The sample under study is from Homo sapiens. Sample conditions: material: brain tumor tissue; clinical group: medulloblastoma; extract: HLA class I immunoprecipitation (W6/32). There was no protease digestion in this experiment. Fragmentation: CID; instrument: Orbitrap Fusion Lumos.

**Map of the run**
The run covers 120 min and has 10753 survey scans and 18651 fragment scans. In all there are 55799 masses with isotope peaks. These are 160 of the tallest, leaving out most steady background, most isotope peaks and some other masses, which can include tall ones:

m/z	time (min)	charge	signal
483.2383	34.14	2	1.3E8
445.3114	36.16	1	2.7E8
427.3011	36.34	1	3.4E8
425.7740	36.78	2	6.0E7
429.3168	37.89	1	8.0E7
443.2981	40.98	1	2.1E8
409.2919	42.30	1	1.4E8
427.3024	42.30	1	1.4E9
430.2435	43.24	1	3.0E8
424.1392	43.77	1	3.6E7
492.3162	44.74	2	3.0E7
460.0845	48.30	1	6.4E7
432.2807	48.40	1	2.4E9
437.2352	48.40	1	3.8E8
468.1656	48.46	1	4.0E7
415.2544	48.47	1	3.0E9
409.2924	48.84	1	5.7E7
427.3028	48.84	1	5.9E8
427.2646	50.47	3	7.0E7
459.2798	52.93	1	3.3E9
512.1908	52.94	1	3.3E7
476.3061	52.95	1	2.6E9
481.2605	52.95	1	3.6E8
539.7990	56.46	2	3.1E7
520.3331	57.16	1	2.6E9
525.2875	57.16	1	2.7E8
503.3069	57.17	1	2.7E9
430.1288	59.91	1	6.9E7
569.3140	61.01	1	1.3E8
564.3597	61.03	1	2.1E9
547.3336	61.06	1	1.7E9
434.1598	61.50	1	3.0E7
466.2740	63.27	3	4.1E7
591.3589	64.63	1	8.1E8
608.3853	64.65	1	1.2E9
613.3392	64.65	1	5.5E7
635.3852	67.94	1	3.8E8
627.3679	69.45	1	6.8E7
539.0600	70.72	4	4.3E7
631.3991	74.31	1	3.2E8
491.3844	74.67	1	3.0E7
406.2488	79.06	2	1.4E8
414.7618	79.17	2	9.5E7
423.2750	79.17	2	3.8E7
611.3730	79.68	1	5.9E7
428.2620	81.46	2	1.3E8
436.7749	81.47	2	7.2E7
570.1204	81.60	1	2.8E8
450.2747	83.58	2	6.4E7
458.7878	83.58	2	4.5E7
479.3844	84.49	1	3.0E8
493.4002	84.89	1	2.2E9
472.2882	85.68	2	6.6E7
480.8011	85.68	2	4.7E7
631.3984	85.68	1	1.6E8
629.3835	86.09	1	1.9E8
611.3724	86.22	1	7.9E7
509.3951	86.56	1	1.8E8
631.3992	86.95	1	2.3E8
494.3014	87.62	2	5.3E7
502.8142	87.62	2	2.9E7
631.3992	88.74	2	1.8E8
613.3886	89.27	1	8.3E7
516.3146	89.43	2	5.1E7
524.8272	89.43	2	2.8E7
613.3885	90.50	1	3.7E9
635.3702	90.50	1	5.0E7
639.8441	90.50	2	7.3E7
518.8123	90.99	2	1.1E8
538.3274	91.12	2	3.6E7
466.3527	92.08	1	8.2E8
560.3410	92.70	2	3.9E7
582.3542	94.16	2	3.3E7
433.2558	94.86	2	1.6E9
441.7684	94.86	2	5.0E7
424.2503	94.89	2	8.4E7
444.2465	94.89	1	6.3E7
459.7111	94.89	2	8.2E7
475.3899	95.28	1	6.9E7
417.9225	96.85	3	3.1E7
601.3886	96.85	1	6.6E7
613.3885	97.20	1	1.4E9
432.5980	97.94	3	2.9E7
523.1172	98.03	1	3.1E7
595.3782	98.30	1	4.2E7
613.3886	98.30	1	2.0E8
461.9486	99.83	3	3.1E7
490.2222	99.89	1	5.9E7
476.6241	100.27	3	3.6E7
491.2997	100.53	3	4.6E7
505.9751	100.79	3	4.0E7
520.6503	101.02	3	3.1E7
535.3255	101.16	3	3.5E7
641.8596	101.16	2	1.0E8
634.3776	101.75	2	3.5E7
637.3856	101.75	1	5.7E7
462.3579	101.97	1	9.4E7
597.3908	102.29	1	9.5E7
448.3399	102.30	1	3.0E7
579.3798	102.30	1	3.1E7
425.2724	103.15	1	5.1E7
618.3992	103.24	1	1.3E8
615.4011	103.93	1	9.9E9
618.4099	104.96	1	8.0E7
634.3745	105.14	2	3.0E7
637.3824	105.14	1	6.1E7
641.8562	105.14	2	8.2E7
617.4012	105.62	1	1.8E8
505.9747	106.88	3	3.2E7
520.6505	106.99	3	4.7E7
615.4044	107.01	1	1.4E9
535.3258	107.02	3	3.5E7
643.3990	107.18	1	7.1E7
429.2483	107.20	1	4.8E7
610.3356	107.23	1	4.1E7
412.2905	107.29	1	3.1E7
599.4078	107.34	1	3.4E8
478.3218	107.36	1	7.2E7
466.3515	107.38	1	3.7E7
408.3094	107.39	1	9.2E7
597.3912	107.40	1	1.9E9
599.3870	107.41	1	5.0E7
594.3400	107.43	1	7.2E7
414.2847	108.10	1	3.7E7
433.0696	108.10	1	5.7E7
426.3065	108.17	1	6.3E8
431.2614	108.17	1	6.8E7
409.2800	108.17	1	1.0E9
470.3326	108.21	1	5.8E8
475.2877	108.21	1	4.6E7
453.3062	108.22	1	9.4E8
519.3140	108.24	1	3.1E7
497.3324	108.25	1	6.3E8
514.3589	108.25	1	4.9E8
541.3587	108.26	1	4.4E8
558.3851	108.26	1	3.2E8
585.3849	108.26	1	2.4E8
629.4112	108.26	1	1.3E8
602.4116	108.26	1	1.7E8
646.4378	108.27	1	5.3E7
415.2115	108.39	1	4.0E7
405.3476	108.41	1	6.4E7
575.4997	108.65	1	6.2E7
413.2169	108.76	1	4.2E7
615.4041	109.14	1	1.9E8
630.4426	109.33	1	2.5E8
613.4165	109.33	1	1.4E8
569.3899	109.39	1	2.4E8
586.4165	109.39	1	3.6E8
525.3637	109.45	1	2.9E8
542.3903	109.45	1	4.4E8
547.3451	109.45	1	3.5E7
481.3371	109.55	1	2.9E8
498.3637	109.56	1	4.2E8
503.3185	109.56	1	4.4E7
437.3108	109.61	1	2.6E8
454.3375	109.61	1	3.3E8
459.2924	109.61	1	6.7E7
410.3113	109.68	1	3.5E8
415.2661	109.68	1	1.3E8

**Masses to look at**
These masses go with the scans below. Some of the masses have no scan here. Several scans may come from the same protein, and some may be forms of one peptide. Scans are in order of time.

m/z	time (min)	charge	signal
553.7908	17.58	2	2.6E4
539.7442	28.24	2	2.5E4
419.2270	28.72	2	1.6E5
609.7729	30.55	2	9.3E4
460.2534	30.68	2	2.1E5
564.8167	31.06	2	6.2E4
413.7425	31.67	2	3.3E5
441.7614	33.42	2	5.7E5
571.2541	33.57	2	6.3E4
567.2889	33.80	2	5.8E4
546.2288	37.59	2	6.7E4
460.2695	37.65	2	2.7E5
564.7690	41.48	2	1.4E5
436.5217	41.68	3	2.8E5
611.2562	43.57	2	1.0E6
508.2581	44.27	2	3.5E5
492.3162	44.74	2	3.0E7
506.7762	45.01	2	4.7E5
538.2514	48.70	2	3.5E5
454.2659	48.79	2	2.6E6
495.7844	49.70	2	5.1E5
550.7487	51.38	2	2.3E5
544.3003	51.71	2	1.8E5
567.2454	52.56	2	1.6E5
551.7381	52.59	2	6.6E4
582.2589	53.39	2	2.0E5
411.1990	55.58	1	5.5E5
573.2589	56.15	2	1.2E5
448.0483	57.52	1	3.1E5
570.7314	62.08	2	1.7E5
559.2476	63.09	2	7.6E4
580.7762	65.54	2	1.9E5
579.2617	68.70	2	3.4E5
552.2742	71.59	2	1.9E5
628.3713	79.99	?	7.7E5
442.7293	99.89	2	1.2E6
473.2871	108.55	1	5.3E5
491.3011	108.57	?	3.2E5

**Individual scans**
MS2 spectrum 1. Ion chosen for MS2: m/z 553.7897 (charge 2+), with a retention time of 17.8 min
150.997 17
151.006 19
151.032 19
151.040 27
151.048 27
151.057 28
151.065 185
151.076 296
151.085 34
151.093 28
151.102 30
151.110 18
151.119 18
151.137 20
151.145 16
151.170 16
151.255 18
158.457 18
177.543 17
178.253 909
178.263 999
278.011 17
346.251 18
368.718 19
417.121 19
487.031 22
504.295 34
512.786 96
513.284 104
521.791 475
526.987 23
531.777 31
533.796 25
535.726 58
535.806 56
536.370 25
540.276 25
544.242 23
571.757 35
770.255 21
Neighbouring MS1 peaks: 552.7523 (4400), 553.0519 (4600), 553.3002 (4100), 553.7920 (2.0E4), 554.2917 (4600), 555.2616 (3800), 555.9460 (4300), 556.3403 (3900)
Possible identities: no reliable match

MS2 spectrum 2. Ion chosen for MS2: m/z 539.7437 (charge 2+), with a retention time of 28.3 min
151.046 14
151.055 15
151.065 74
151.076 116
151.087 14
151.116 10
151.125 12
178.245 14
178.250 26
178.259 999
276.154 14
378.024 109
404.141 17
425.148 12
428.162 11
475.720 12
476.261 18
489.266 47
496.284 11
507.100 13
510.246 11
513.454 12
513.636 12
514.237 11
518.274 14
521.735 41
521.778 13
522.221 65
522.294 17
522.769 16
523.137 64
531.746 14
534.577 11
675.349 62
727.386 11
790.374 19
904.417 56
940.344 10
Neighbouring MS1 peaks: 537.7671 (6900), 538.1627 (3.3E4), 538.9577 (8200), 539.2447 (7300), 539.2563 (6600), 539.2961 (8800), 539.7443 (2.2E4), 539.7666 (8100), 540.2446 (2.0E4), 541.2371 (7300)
Possible identities:
1. SSNDWNVEK	90%
Interpreted peaks: y5 at 675.349, y7 at 904.417, y4 at 489.266, y6 at 790.374, b4 at 404.141, y2 at 276.154

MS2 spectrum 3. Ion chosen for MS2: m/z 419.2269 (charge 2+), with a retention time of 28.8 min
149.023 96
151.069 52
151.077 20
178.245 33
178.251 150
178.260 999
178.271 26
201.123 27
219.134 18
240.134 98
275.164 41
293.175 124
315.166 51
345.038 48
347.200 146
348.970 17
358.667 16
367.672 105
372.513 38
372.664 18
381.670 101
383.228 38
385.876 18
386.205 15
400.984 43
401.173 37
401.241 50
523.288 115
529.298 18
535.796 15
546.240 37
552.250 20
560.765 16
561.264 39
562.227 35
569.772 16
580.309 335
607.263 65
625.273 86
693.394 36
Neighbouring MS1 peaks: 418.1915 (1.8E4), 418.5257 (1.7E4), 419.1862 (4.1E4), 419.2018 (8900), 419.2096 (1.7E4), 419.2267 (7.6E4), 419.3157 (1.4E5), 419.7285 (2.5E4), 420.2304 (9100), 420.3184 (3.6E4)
Possible identities:
1. GSIGGTFAK	90%
Interpreted peaks: y6 at 580.309, y7^2 at 347.200, y5 at 523.288, b3-H2O at 240.134, b4 at 315.166, y7 at 693.394, y2-NH3 at 201.123

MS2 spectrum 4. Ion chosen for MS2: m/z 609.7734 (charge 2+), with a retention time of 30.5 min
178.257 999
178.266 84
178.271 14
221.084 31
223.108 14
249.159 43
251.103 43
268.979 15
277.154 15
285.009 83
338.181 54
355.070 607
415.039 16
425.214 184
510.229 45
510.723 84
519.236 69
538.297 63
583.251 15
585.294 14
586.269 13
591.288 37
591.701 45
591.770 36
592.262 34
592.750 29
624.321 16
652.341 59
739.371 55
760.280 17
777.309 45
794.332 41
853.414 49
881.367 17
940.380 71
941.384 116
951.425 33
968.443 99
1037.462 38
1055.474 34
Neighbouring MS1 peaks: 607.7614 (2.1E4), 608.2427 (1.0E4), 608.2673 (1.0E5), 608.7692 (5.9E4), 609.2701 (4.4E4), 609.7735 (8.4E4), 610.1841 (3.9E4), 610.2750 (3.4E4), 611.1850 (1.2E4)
Possible identities:
1. YSDNSNISRY	99%
Interpreted peaks: y3 at 425.214, y8 at 968.443, b9-NH3^2 at 510.723, b9^2 at 519.236, y4 at 538.297, y5 at 652.341, y6 at 739.371, y2 at 338.181, y7 at 853.414, b9-H2O^2 at 510.229, b7-NH3 at 777.309, b2 at 251.103, b7 at 794.332, b9 at 1037.462, y9 at 1055.474, y8-NH3 at 951.425, b8 at 881.367, a2 at 223.108

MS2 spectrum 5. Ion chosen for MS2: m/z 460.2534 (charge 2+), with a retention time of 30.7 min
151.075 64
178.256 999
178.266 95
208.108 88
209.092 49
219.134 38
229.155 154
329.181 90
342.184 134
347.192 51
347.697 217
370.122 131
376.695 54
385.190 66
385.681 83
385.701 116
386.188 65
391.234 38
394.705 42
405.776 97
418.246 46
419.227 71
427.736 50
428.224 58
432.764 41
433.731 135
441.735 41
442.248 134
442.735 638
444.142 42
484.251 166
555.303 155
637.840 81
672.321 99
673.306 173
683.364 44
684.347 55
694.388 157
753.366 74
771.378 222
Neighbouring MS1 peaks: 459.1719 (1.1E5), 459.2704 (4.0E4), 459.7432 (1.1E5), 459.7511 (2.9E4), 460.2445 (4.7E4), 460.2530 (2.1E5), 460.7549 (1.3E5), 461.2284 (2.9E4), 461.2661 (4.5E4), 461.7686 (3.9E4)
Possible identities:
1. QPPIHQSL	99%
Interpreted peaks: b7-NH3 at 771.378, y6^2 at 347.697, y4 at 484.251, y6 at 694.388, b5-H2O at 555.303, b6-H2O^2 at 342.184, b7-H2O^2 at 385.701, y3-H2O at 329.181, b2-H2O at 208.108, b4-NH3 at 419.227, b6-NH3 at 684.347, y3 at 347.192, b2-NH3 at 209.092, b4-H2O at 418.246, b6-H2O at 683.364, b7^2 at 394.705, y2 at 219.134

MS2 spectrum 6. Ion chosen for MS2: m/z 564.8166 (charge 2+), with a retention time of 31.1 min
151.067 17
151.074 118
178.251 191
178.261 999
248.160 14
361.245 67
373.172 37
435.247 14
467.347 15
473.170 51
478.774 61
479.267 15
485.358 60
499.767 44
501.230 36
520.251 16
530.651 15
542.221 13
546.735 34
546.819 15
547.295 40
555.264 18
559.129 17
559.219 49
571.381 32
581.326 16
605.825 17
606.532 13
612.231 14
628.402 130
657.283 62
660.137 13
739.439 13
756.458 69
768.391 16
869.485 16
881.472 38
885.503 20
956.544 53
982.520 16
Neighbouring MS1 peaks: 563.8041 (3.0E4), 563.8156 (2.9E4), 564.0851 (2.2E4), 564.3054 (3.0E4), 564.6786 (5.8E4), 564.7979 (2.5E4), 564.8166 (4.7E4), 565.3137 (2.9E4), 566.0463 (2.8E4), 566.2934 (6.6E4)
Possible identities:
1. ATAEQGPILTK	99%
Interpreted peaks: y6 at 628.402, y7 at 756.458, y3 at 361.245, y9^2 at 478.774, y9 at 956.544, b9 at 881.472, b4 at 373.172, b5 at 501.230, y5 at 571.381, y8 at 885.503, b8 at 768.391, b10 at 982.520, y2 at 248.160, y7-NH3 at 739.439

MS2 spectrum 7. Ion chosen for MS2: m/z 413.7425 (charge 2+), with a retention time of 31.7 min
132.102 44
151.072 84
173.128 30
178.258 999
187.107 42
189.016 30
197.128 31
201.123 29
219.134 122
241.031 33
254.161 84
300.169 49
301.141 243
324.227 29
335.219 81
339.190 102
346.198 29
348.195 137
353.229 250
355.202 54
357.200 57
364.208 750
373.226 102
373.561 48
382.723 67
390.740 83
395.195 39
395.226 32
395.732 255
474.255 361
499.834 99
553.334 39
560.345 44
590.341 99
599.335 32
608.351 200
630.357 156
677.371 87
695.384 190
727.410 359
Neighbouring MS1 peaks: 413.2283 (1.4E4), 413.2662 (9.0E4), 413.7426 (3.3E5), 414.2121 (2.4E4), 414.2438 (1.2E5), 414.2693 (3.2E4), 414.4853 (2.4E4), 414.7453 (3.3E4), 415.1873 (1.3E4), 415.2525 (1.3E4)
Possible identities:
1. VPRPGTSL	99%
Interpreted peaks: y7^2 at 364.208, y5 at 474.255, y7 at 727.410, b3 at 353.229, b6 at 608.351, b7 at 695.384, y6 at 630.357, b7^2 at 348.195, y2 at 219.134, b7-H2O^2 at 339.190, b6-H2O at 590.341, b7-H2O at 677.371, int. PR at 254.161, b3-H2O at 335.219, y7-H2O^2 at 355.202, y1 at 132.102, b2 at 197.128, y2-H2O at 201.123

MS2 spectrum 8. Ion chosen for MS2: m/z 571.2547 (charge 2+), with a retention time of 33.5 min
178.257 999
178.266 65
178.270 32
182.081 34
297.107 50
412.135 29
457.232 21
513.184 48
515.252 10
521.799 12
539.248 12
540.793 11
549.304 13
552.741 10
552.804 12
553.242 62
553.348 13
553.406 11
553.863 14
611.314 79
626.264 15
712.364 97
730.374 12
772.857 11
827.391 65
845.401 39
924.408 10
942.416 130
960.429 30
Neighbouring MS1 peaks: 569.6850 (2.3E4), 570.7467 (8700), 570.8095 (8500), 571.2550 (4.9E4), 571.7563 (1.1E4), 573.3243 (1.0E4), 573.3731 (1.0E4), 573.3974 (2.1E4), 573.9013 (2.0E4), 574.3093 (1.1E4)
Possible identities:
1. ETERLTDDY	99%
Interpreted peaks: b8-H2O at 942.416, b6-H2O at 712.364, b5-H2O at 611.314, b7-H2O at 827.391, y2 at 297.107, y4 at 513.184, b7 at 845.401, y1 at 182.081, b8 at 960.429, y3 at 412.135, y5 at 626.264, b6 at 730.374

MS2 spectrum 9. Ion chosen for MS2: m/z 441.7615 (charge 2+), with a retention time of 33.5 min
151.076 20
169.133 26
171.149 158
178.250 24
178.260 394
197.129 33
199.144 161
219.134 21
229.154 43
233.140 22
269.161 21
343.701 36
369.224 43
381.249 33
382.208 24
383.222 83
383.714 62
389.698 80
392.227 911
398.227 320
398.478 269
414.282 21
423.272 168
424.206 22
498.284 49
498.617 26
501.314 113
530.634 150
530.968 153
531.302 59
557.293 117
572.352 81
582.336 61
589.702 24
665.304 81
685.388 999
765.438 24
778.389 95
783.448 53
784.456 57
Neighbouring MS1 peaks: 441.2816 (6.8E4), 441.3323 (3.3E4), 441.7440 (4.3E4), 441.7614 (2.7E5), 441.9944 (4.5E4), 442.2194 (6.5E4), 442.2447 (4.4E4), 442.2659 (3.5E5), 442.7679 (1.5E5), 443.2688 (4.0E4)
Possible identities:
1. VPNAGRGLV	98%
Interpreted peaks: y8^2 at 392.227, y5 at 501.314, b8^2 at 383.222, y6 at 572.352, y8-NH3^2 at 383.714, y8 at 783.448, y7^2 at 343.701, b2 at 197.129, a2 at 169.133, b8 at 765.438, b4 at 382.208

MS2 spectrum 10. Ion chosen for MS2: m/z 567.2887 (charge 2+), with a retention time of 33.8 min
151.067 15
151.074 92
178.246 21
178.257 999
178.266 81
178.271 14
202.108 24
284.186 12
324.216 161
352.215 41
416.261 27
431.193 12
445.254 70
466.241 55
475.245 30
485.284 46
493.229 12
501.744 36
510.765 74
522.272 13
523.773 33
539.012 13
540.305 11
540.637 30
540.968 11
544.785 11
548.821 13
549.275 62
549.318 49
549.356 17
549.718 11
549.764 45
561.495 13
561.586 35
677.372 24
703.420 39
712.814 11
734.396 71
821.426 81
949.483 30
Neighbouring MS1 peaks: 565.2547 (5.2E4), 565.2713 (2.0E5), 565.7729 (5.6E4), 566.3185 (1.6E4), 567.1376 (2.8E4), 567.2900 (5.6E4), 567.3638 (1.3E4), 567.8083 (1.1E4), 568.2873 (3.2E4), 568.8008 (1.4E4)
Possible identities:
1. SPQSGNFRQL	99%
Interpreted peaks: y7 at 821.426, y6 at 734.396, y8-H2O^2 at 466.241, b9^2 at 501.744, y9^2 at 523.773, y8 at 949.483, y8^2 at 475.245, y3 at 416.261, y5 at 677.372, b9-NH3^2 at 493.229

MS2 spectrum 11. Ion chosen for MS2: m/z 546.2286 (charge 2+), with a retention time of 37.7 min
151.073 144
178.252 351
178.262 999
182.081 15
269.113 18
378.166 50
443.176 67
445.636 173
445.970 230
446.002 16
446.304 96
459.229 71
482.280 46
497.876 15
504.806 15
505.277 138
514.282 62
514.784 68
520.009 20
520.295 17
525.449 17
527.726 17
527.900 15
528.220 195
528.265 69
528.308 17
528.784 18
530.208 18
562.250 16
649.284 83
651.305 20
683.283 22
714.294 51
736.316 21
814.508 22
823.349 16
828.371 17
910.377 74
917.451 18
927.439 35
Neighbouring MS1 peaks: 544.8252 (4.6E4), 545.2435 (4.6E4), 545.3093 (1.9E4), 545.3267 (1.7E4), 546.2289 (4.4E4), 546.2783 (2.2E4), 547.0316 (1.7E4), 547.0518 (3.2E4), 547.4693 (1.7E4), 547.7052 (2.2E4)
Possible identities:
1. YVDPSSSSSY	90%
Interpreted peaks: b6 at 649.284, b9 at 910.377, y4 at 443.176, y7 at 714.294, b3 at 378.166, b7 at 736.316, y2 at 269.113, y5 at 530.208, b5 at 562.250, b8 at 823.349, y1 at 182.081

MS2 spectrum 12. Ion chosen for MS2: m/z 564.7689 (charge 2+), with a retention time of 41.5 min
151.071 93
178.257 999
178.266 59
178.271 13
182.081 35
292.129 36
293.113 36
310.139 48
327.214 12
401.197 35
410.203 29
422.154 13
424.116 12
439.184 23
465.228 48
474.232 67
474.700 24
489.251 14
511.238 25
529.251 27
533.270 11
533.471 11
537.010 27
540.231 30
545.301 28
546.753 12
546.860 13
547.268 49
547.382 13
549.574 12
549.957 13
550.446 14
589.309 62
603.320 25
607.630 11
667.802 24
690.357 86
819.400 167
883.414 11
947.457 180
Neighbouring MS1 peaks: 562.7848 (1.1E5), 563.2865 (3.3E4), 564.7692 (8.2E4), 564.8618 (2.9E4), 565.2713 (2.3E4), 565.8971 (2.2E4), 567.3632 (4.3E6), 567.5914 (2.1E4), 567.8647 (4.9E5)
Possible identities:
1. RVADFTEQY	99%
Interpreted peaks: b8 at 947.457, b7 at 819.400, b6 at 690.357, b8^2 at 474.232, b5 at 589.309, y2 at 310.139, b8-H2O^2 at 465.228, y2-H2O at 292.129, y2-NH3 at 293.113, b7-H2O^2 at 401.197, y1 at 182.081, y4 at 540.231, b7^2 at 410.203, y3 at 439.184, y3-NH3 at 422.154, b3 at 327.214

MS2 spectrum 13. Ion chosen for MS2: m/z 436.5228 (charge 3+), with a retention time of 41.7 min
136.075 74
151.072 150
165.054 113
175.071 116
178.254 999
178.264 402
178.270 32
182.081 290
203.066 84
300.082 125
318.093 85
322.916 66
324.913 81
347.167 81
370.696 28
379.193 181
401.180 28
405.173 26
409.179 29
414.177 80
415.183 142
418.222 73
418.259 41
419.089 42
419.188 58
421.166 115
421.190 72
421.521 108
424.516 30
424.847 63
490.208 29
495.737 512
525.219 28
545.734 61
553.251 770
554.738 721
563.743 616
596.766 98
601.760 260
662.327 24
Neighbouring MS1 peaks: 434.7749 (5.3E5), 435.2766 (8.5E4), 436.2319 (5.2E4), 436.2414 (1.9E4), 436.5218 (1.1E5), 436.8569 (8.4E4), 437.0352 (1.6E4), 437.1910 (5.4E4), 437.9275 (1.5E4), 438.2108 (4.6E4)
Possible identities:
1. DSDFRKDDFY	99%
Interpreted peaks: y8^2 at 553.251, b9-H2O^2 at 554.738, b9^2 at 563.743, y7^2 at 495.737, y1 at 182.081, b3-H2O at 300.082, a2 at 175.071, y9^2 at 596.766, b3 at 318.093, b2 at 203.066, Y immonium at 136.075, b8^2 at 490.208

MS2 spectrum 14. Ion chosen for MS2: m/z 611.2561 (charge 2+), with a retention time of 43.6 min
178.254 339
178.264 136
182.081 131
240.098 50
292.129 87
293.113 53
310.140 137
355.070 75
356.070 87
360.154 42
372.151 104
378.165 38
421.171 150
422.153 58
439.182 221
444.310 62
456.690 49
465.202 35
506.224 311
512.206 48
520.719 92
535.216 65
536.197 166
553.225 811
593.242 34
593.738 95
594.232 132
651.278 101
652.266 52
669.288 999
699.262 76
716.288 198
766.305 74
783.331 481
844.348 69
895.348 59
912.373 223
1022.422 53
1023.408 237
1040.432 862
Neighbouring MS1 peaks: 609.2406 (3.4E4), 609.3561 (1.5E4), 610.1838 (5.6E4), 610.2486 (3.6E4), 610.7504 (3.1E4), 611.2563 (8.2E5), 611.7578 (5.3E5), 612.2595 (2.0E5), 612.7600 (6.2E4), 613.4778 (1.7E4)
Possible identities:
1. FTEQYNEQY	99%
Interpreted peaks: b5 at 669.288, b8 at 1040.432, y4 at 553.225, b6 at 783.331, b4 at 506.224, b8-NH3 at 1023.408, b7 at 912.373, y3 at 439.182, y5 at 716.288, y4-NH3 at 536.197, y3-H2O at 421.171, y2 at 310.140, y1 at 182.081, int. NEQ at 372.151, b5-H2O at 651.278, y2-H2O at 292.129, y5-NH3 at 699.262, b6-NH3 at 766.305, y6 at 844.348, y4-H2O at 535.216, b7-NH3 at 895.348, y3-NH3 at 422.153, b8-H2O at 1022.422, y2-NH3 at 293.113, b5-NH3 at 652.266, b3-H2O at 360.154, b3 at 378.165

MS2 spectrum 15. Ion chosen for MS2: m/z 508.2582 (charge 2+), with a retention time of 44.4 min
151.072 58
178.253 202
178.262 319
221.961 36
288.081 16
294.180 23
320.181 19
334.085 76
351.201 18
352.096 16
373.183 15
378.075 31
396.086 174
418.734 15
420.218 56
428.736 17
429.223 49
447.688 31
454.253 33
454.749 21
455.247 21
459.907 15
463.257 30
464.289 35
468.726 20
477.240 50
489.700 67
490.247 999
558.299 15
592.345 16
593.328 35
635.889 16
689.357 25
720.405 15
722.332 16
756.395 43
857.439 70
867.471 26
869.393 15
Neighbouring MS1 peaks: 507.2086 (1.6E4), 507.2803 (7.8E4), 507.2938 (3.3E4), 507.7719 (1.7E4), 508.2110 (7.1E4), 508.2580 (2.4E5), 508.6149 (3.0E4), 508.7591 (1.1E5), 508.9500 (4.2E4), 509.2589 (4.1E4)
Possible identities:
1. GTTYEGIFK	90%
Interpreted peaks: y7 at 857.439, y7-H2O^2 at 420.218, y7^2 at 429.223, y6 at 756.395, y4 at 464.289, y5 at 593.328, y2 at 294.180, b7 at 722.332, b8 at 869.393

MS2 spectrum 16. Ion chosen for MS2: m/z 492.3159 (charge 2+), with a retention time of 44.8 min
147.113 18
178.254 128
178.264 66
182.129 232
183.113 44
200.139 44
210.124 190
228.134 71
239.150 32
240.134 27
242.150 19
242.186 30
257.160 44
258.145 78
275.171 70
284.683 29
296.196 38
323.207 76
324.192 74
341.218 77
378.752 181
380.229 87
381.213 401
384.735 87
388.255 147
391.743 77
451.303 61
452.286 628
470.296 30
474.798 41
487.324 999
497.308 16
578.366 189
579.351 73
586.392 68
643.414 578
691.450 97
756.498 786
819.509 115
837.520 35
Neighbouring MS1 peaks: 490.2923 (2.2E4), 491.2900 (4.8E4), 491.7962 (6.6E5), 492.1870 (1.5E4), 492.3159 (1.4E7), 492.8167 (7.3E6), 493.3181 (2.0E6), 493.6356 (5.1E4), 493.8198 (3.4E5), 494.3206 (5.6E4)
Possible identities:
1. VAVAGVVLAKG	99%
Interpreted peaks: y5 at 487.324, y7 at 643.414, b7-H2O at 578.366, y4 at 388.255, b8-H2O at 691.450, b5-H2O at 380.229, y3-NH3 at 258.145, b4 at 341.218, b4-H2O at 323.207, int. VAG at 228.134, y3 at 275.171, y6 at 586.392, y3-H2O at 257.160, int. AK at 200.139, y5-NH3 at 470.296, a3 at 242.186, int. AVA at 242.150, b6 at 497.308

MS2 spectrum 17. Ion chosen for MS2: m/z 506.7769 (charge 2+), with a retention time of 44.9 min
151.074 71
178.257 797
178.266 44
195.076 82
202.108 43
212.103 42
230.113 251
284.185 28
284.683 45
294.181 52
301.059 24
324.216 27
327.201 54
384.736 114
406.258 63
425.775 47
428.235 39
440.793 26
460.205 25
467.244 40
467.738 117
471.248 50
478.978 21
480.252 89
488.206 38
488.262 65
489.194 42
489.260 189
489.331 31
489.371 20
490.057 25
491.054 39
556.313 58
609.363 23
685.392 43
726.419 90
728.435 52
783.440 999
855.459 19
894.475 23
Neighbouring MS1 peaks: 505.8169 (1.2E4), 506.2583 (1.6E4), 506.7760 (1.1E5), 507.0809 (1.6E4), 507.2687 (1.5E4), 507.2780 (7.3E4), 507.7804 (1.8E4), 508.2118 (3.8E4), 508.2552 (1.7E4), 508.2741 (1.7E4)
Possible identities:
1. TQGGIYVFK	99%
Interpreted peaks: y7 at 783.440, b2 at 230.113, y6 at 726.419, y4 at 556.313, y2 at 294.181, b2-H2O at 212.103, y8-NH3 at 894.475

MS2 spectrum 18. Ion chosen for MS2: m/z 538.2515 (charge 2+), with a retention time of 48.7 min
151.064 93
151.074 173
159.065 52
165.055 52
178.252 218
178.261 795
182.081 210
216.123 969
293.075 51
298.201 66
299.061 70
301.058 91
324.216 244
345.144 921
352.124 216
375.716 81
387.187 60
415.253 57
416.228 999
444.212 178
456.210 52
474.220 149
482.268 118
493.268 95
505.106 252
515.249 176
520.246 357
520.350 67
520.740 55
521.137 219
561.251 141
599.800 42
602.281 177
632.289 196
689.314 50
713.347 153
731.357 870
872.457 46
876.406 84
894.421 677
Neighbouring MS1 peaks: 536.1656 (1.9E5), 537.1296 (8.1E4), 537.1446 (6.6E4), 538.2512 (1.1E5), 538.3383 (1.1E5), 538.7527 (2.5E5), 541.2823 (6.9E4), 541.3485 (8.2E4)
Possible identities:
1. LSDASSAVYY	99%
Interpreted peaks: y2 at 345.144, b8 at 731.357, b9 at 894.421, y1 at 182.081, b7 at 632.289, y3 at 444.212, y5 at 602.281, y4 at 515.249, b8-H2O at 713.347, b5 at 474.220, b6 at 561.251, b9-H2O at 876.406, b4 at 387.187, b5-H2O at 456.210, y6 at 689.314

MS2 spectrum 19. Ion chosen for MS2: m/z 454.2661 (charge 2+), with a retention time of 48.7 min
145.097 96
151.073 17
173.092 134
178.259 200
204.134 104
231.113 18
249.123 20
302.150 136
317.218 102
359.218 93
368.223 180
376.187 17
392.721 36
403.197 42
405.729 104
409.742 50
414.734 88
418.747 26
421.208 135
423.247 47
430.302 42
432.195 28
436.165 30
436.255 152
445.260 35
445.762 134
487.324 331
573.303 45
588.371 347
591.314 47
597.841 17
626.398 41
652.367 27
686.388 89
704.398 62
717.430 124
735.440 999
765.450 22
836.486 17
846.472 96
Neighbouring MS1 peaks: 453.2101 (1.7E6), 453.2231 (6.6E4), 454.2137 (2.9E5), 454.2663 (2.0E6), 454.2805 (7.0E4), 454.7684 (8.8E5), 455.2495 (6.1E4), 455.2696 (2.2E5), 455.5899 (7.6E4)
Possible identities:
1. GYVTGIIGK	98%
Interpreted peaks: y6 at 588.371, y5 at 487.324, b3-H2O at 302.150, b4 at 421.208, y2 at 204.134, y3 at 317.218, b7-H2O at 686.388, b7 at 704.398, b6 at 591.314, b6-H2O at 573.303, y4 at 430.302, b4-H2O at 403.197, precursor-H2O^2 at 445.260

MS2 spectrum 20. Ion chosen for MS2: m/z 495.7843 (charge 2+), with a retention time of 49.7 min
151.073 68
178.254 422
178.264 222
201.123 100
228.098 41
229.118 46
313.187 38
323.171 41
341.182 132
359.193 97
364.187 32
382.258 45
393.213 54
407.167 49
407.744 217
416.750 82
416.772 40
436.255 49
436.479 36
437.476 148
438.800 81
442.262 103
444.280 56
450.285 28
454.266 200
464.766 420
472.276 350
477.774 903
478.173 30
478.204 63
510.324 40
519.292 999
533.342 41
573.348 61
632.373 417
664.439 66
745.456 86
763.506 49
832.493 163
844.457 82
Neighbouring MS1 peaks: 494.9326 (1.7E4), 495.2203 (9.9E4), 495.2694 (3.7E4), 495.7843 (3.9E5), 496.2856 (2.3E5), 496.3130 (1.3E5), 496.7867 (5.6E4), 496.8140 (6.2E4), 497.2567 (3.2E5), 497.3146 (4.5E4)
Possible identities:
1. GTSIIPFQK	99%
Interpreted peaks: y4 at 519.292, y5 at 632.373, b5 at 472.276, y7-H2O^2 at 407.744, b5-H2O at 454.266, y7 at 832.493, b4-H2O at 341.182, int. SI at 201.123, b4 at 359.193, y6 at 745.456, y7^2 at 416.750, b8 at 844.457, a5 at 444.280, b3-H2O at 228.098

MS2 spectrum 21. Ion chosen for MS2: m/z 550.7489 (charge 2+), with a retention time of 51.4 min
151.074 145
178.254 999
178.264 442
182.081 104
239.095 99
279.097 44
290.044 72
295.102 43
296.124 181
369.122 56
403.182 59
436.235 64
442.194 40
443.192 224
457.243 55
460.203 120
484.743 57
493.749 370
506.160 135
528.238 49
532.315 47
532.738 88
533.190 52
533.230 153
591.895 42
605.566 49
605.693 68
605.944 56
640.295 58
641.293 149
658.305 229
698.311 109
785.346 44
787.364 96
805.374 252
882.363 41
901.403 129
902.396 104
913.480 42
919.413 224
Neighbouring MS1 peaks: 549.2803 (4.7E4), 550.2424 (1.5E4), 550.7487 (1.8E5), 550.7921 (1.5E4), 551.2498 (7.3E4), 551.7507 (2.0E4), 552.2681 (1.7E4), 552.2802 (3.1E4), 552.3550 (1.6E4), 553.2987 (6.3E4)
Possible identities:
1. VTDSGPTFNY	99%
Interpreted peaks: b8 at 805.374, b7 at 658.305, b9 at 919.413, y3 at 443.192, y2 at 296.124, y5 at 641.293, b9-H2O at 901.403, b5 at 460.203, y6 at 698.311, y1 at 182.081, b9-NH3 at 902.396, b8-H2O at 787.364, b4 at 403.182, b7-H2O at 640.295, y2-NH3 at 279.097, y7 at 785.346, y8-H2O at 882.363, b5-H2O at 442.194

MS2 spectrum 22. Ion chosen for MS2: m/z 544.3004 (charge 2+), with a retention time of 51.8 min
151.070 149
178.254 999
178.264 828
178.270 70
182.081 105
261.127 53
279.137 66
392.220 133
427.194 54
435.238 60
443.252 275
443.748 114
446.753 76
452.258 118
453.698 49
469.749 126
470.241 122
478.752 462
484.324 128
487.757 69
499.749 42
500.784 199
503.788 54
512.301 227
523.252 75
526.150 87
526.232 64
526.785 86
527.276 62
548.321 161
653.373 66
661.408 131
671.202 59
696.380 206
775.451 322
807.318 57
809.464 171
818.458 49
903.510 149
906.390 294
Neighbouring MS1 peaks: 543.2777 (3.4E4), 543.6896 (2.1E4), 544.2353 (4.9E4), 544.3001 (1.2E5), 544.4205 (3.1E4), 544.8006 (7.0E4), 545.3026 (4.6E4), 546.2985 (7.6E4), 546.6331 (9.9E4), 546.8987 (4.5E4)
Possible identities:
1. SPQNLRLM[Oxidation]L	99%
Interpreted peaks: b8^2 at 478.752, y6 at 775.451, precursor-CH4SO^2 at 512.301, b6 at 696.380, y8^2 at 500.784, b7 at 809.464, y4 at 548.321, y7 at 903.510, y3 at 392.220, y5 at 661.408, y4-CH4SO at 484.324, b8-H2O^2 at 469.749, b8-NH3^2 at 470.241, y7^2 at 452.258, y7-NH3^2 at 443.748, b5-NH3 at 523.252, y2 at 279.137, b4 at 427.194, y2-H2O at 261.127

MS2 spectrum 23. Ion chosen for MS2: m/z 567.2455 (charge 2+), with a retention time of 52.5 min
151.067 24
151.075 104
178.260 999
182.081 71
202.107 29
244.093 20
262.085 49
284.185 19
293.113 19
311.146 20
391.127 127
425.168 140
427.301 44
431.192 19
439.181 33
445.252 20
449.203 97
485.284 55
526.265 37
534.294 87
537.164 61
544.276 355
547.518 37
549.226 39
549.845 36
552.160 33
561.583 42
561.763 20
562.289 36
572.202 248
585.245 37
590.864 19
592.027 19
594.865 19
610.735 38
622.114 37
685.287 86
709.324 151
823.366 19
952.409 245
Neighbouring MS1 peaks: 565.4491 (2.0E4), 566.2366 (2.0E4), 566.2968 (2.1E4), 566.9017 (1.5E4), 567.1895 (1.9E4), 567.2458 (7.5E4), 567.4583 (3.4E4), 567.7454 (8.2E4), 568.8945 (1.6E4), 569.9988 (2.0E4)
Possible identities:
1. ATEFIM[Oxidation]NEY	99%
Interpreted peaks: b5-H2O at 544.276, y4 at 572.202, b8 at 952.409, b6 at 709.324, y3 at 425.168, int. M[Oxidation]NE at 391.127, b4 at 449.203, a5 at 534.294, y5 at 685.287, y1 at 182.081, int. M[Oxidation]N at 262.085, b5 at 562.289, int. NE at 244.093, b4-H2O at 431.192, y2-H2O at 293.113, b7 at 823.366

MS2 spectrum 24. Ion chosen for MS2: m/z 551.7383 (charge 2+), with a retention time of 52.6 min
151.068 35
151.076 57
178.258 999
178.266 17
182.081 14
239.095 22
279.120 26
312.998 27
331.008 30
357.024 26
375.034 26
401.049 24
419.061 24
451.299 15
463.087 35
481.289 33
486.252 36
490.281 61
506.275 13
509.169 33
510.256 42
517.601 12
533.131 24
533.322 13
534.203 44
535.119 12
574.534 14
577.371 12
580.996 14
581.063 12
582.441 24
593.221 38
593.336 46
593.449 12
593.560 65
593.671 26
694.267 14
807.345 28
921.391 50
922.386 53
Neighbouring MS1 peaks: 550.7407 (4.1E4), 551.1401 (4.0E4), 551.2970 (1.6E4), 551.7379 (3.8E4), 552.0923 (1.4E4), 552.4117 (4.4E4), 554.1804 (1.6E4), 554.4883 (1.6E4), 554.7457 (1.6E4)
Possible identities:
1. NADEYTLNY	90%
Interpreted peaks: b8 iso1 at 922.386, b8 at 921.391, y4 at 510.256, b5 at 593.221, b7 at 807.345, y1 at 182.081, b6 at 694.267

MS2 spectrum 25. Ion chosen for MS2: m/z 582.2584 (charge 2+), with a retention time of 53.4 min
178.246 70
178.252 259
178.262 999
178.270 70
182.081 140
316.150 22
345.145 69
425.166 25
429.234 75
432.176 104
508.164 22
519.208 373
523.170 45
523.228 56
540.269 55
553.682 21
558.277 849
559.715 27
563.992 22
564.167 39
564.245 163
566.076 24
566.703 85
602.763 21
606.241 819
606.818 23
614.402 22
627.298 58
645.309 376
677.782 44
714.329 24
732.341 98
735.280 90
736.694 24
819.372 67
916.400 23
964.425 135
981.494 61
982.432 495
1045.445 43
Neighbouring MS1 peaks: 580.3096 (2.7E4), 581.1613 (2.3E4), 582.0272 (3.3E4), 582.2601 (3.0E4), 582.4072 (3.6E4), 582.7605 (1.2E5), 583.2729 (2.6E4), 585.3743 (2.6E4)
Possible identities:
1. LSDLESSSYY	99%
Interpreted peaks: b5 at 558.277, y5 at 606.241, b9 at 982.432, b6 at 645.309, y4 at 519.208, y1 at 182.081, b9-H2O at 964.425, y3 at 432.176, b7 at 732.341, y6 at 735.280, b4 at 429.234, y2 at 345.145, b8 at 819.372, b6-H2O at 627.298, b5-H2O at 540.269, int. SSSY at 425.166, b7-H2O at 714.329, b3 at 316.150

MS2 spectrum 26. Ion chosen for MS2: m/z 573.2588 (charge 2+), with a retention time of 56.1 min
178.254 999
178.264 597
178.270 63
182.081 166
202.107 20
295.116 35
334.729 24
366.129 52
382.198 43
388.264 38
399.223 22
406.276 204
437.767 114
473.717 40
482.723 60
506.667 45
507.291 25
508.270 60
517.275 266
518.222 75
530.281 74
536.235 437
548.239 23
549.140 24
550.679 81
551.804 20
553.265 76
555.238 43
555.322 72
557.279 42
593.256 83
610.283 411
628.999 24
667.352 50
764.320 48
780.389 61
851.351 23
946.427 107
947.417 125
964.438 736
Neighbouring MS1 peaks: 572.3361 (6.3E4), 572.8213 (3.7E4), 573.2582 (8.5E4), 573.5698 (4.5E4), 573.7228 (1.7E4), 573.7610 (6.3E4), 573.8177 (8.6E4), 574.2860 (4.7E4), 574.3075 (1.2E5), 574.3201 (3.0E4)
Possible identities:
1. YSDGLGGNSLY	99%
Interpreted peaks: b10 at 964.438, b5 at 536.235, y6 at 610.283, y1 at 182.081, b10-NH3 at 947.417, b10-H2O at 946.427, b6 at 593.256, y5 at 553.265, b5-H2O at 518.222, y8 at 780.389, b3 at 366.129, b8 at 764.320, y3 at 382.198, b9 at 851.351

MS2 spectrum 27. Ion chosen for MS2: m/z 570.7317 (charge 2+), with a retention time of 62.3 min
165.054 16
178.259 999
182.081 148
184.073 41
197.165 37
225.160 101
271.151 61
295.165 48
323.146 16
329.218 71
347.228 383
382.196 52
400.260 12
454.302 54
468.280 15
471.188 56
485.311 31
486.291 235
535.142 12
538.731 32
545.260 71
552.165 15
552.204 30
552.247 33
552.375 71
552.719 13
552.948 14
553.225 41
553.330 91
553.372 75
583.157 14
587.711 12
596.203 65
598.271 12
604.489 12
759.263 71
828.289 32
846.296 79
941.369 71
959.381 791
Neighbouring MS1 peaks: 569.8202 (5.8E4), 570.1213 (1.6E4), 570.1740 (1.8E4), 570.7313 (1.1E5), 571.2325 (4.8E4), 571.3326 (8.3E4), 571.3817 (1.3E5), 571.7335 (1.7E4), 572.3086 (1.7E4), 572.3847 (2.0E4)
Possible identities:
1. FADDM[Oxidation]YSLY	99%
Interpreted peaks: b8 at 959.381, y1 at 182.081, b7 at 846.296, y4 at 545.260, b8-H2O at 941.369, b6 at 759.263, b5 at 596.203, y3 at 382.196, y2 at 295.165, precursor-CH4SO^2 at 538.731, b7-H2O at 828.289

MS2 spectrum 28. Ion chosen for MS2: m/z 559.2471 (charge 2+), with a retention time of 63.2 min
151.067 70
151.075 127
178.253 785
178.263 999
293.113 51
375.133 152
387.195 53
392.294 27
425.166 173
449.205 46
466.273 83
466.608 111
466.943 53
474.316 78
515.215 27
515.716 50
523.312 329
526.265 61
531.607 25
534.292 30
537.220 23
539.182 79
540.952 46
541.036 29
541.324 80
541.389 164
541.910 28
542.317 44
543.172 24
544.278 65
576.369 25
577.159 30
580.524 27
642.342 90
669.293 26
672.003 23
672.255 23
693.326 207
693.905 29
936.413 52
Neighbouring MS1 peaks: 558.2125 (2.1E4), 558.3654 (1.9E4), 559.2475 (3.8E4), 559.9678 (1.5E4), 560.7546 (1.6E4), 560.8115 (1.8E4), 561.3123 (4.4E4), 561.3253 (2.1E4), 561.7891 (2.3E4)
Relative to scan 23, this peptide measures about 16.00 Da lighter. Shared peaks include that scan's b4 and y3. Shifted by that mass: that scan's b6 to 693.326, b8 to 936.413, y5 to 669.293.
Possible identities:
1. ATEFIMNEY	90%
Interpreted peaks: b6 at 693.326, y3 at 425.166, y4-NH3 at 539.182, b5-H2O at 544.278, b8 at 936.413, y2-H2O at 293.113, b4 at 449.205, y5 at 669.293

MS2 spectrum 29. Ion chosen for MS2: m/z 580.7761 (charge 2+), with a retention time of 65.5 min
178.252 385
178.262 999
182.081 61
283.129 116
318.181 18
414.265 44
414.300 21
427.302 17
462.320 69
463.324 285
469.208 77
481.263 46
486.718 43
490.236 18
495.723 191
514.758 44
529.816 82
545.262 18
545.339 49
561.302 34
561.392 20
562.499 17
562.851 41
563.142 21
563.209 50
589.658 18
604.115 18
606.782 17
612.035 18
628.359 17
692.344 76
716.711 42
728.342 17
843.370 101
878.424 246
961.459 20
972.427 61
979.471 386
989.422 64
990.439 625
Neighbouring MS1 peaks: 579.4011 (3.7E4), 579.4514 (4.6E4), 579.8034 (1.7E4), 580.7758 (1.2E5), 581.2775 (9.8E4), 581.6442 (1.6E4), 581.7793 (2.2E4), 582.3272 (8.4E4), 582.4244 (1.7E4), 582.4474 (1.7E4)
Possible identities:
1. AVFDKMWTY	99%
Interpreted peaks: y7 at 990.439, b8 at 979.471, b7 at 878.424, y7^2 at 495.723, y2 at 283.129, y6 at 843.370, y3 at 469.208, b6 at 692.344, y1 at 182.081, y7-H2O at 972.427, y7-H2O^2 at 486.718, b5 at 561.302, b8-H2O at 961.459, b3 at 318.181, b8^2 at 490.236, y8^2 at 545.262, y5 at 728.342

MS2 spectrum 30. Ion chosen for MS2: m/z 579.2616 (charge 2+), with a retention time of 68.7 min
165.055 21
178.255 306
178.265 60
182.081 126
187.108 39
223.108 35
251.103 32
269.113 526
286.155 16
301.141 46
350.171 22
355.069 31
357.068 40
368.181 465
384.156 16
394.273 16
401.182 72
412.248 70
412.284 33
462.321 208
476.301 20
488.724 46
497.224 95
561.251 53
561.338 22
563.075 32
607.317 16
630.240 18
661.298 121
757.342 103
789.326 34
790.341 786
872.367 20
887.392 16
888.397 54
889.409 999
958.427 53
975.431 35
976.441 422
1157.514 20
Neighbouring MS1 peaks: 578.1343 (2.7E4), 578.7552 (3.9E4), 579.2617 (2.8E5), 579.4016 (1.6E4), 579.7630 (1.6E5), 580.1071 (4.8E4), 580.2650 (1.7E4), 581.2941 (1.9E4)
Possible identities:
1. WVDPYEVSY	99%
Interpreted peaks: b7 at 889.409, b6 at 790.341, y2 at 269.113, y3 at 368.181, b8 at 976.441, y1 at 182.081, b5 at 661.298, y6 at 757.342, y4 at 497.224, b3 at 401.182, b8-H2O at 958.427, int. VS at 187.108, y2-H2O at 251.103, y3-H2O at 350.171, precursor at 1157.514, y7 at 872.367, b2 at 286.155

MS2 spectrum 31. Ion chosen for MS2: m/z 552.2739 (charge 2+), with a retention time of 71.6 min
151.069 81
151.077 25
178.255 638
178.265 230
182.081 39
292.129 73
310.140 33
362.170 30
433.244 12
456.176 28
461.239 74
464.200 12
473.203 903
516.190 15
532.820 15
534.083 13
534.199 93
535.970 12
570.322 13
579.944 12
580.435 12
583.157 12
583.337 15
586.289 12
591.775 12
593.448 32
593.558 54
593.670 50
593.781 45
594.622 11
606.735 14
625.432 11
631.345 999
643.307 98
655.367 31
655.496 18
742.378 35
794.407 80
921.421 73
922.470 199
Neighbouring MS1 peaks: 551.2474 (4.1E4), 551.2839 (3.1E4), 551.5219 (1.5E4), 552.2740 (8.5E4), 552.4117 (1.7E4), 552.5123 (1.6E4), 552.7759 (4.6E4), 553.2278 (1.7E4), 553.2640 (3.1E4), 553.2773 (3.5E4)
Possible identities:
1. FVDVGLYQY	99%
Interpreted peaks: b6 at 631.345, y3 at 473.203, b8 at 922.470, y5 at 643.307, b7 at 794.407, b4 at 461.239, y2-H2O at 292.129, y1 at 182.081, y6 at 742.378, y2 at 310.140, b3 at 362.170, y3-NH3 at 456.176, y4 at 586.289, a4 at 433.244

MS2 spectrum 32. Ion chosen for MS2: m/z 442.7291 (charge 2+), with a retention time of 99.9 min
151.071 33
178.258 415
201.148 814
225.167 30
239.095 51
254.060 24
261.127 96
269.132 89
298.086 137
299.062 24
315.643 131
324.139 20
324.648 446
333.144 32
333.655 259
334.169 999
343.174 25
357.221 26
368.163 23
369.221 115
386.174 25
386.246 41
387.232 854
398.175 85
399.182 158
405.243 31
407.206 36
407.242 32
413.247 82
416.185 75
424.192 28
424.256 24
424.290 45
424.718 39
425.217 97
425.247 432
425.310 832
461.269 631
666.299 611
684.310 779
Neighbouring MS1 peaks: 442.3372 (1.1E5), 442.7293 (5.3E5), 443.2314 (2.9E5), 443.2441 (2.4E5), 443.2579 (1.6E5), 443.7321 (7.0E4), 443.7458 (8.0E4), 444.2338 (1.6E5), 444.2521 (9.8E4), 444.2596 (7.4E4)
Possible identities: unidentified

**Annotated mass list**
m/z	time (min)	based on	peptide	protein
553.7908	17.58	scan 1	not assigned	-
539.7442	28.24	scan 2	SSNDWNVEK	EXT2
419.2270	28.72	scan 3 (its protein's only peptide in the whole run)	GSIGGTFAK	DBT (rests on one peptide)
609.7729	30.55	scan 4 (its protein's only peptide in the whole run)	YSDNSNISRY	UNC79 (rests on one peptide)
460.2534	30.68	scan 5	QPPIHQSL	CYFIP1 (or a close relative)
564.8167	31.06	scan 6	ATAEQGPILTK	ILF3
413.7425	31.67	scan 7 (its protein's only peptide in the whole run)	VPRPGTSL	TTC8 (rests on one peptide)
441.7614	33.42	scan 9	VPNAGRGLV	APEX1
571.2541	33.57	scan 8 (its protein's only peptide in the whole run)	ETERLTDDY	ITGA3 (rests on one peptide)
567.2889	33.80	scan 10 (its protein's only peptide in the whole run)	SPQSGNFRQL	PAIP1 (rests on one peptide)
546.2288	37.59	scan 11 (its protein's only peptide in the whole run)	YVDPSSSSSY	FAIM2 (rests on one peptide)
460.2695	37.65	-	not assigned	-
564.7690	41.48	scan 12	RVADFTEQY	RBM4B
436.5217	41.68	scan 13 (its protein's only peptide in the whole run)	DSDFRKDDFY	VEZT (rests on one peptide)
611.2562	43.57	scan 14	FTEQYNEQY	RBM4B
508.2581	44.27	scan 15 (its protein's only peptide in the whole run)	GTTYEGIFK	ATXN2L (rests on one peptide)
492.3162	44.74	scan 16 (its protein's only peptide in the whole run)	VAVAGVVLAKG	SLC10A6 (rests on one peptide)
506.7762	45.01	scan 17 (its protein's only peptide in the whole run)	TQGGIYVFK	SLC6A1 (rests on one peptide)
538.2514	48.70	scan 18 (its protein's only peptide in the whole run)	LSDASSAVYY	SOX18 (rests on one peptide)
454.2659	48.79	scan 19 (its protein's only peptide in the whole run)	GYVTGIIGK	ARSG (rests on one peptide)
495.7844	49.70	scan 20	GTSIIPFQK	PKHD1L1
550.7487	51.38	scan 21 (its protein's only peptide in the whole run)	VTDSGPTFNY	TOP2A (rests on one peptide)
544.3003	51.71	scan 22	SPQNLRLM[Oxidation]L	PKHD1L1
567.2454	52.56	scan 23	ATEFIM[Oxidation]NEY	DYNC1H1
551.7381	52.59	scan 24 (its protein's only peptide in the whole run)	NADEYTLNY	EFHC2 (rests on one peptide)
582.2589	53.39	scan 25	LSDLESSSYY	NFIA
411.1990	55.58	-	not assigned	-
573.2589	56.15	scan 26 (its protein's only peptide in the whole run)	YSDGLGGNSLY	PBX3 (rests on one peptide)
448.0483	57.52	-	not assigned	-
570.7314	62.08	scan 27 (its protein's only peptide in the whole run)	FADDM[Oxidation]YSLY	ATP6AP2 (rests on one peptide)
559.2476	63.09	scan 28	ATEFIMNEY	DYNC1H1
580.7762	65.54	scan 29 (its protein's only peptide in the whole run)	AVFDKMWTY	GRIA2 (rests on one peptide)
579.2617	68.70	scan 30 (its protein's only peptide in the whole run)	WVDPYEVSY	BTG1 (or a close relative) (rests on one peptide)
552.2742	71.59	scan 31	FVDVGLYQY	PKHD1L1
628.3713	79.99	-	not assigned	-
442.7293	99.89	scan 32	not assigned	-
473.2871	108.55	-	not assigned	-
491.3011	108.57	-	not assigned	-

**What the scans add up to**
- Scans 12 and 14: 2 peptides of RNA-binding protein 4B (RBM4B, Q9BQ04). These scans cover residues 182-194 of its 359 residues.
- Scans 20, 22 and 31: 3 peptides of Fibrocystin-L (PKHD1L1, Q86WI1). These scans cover residues 473-481, 2869-2877 and 3836-3844 of its 4243 residues.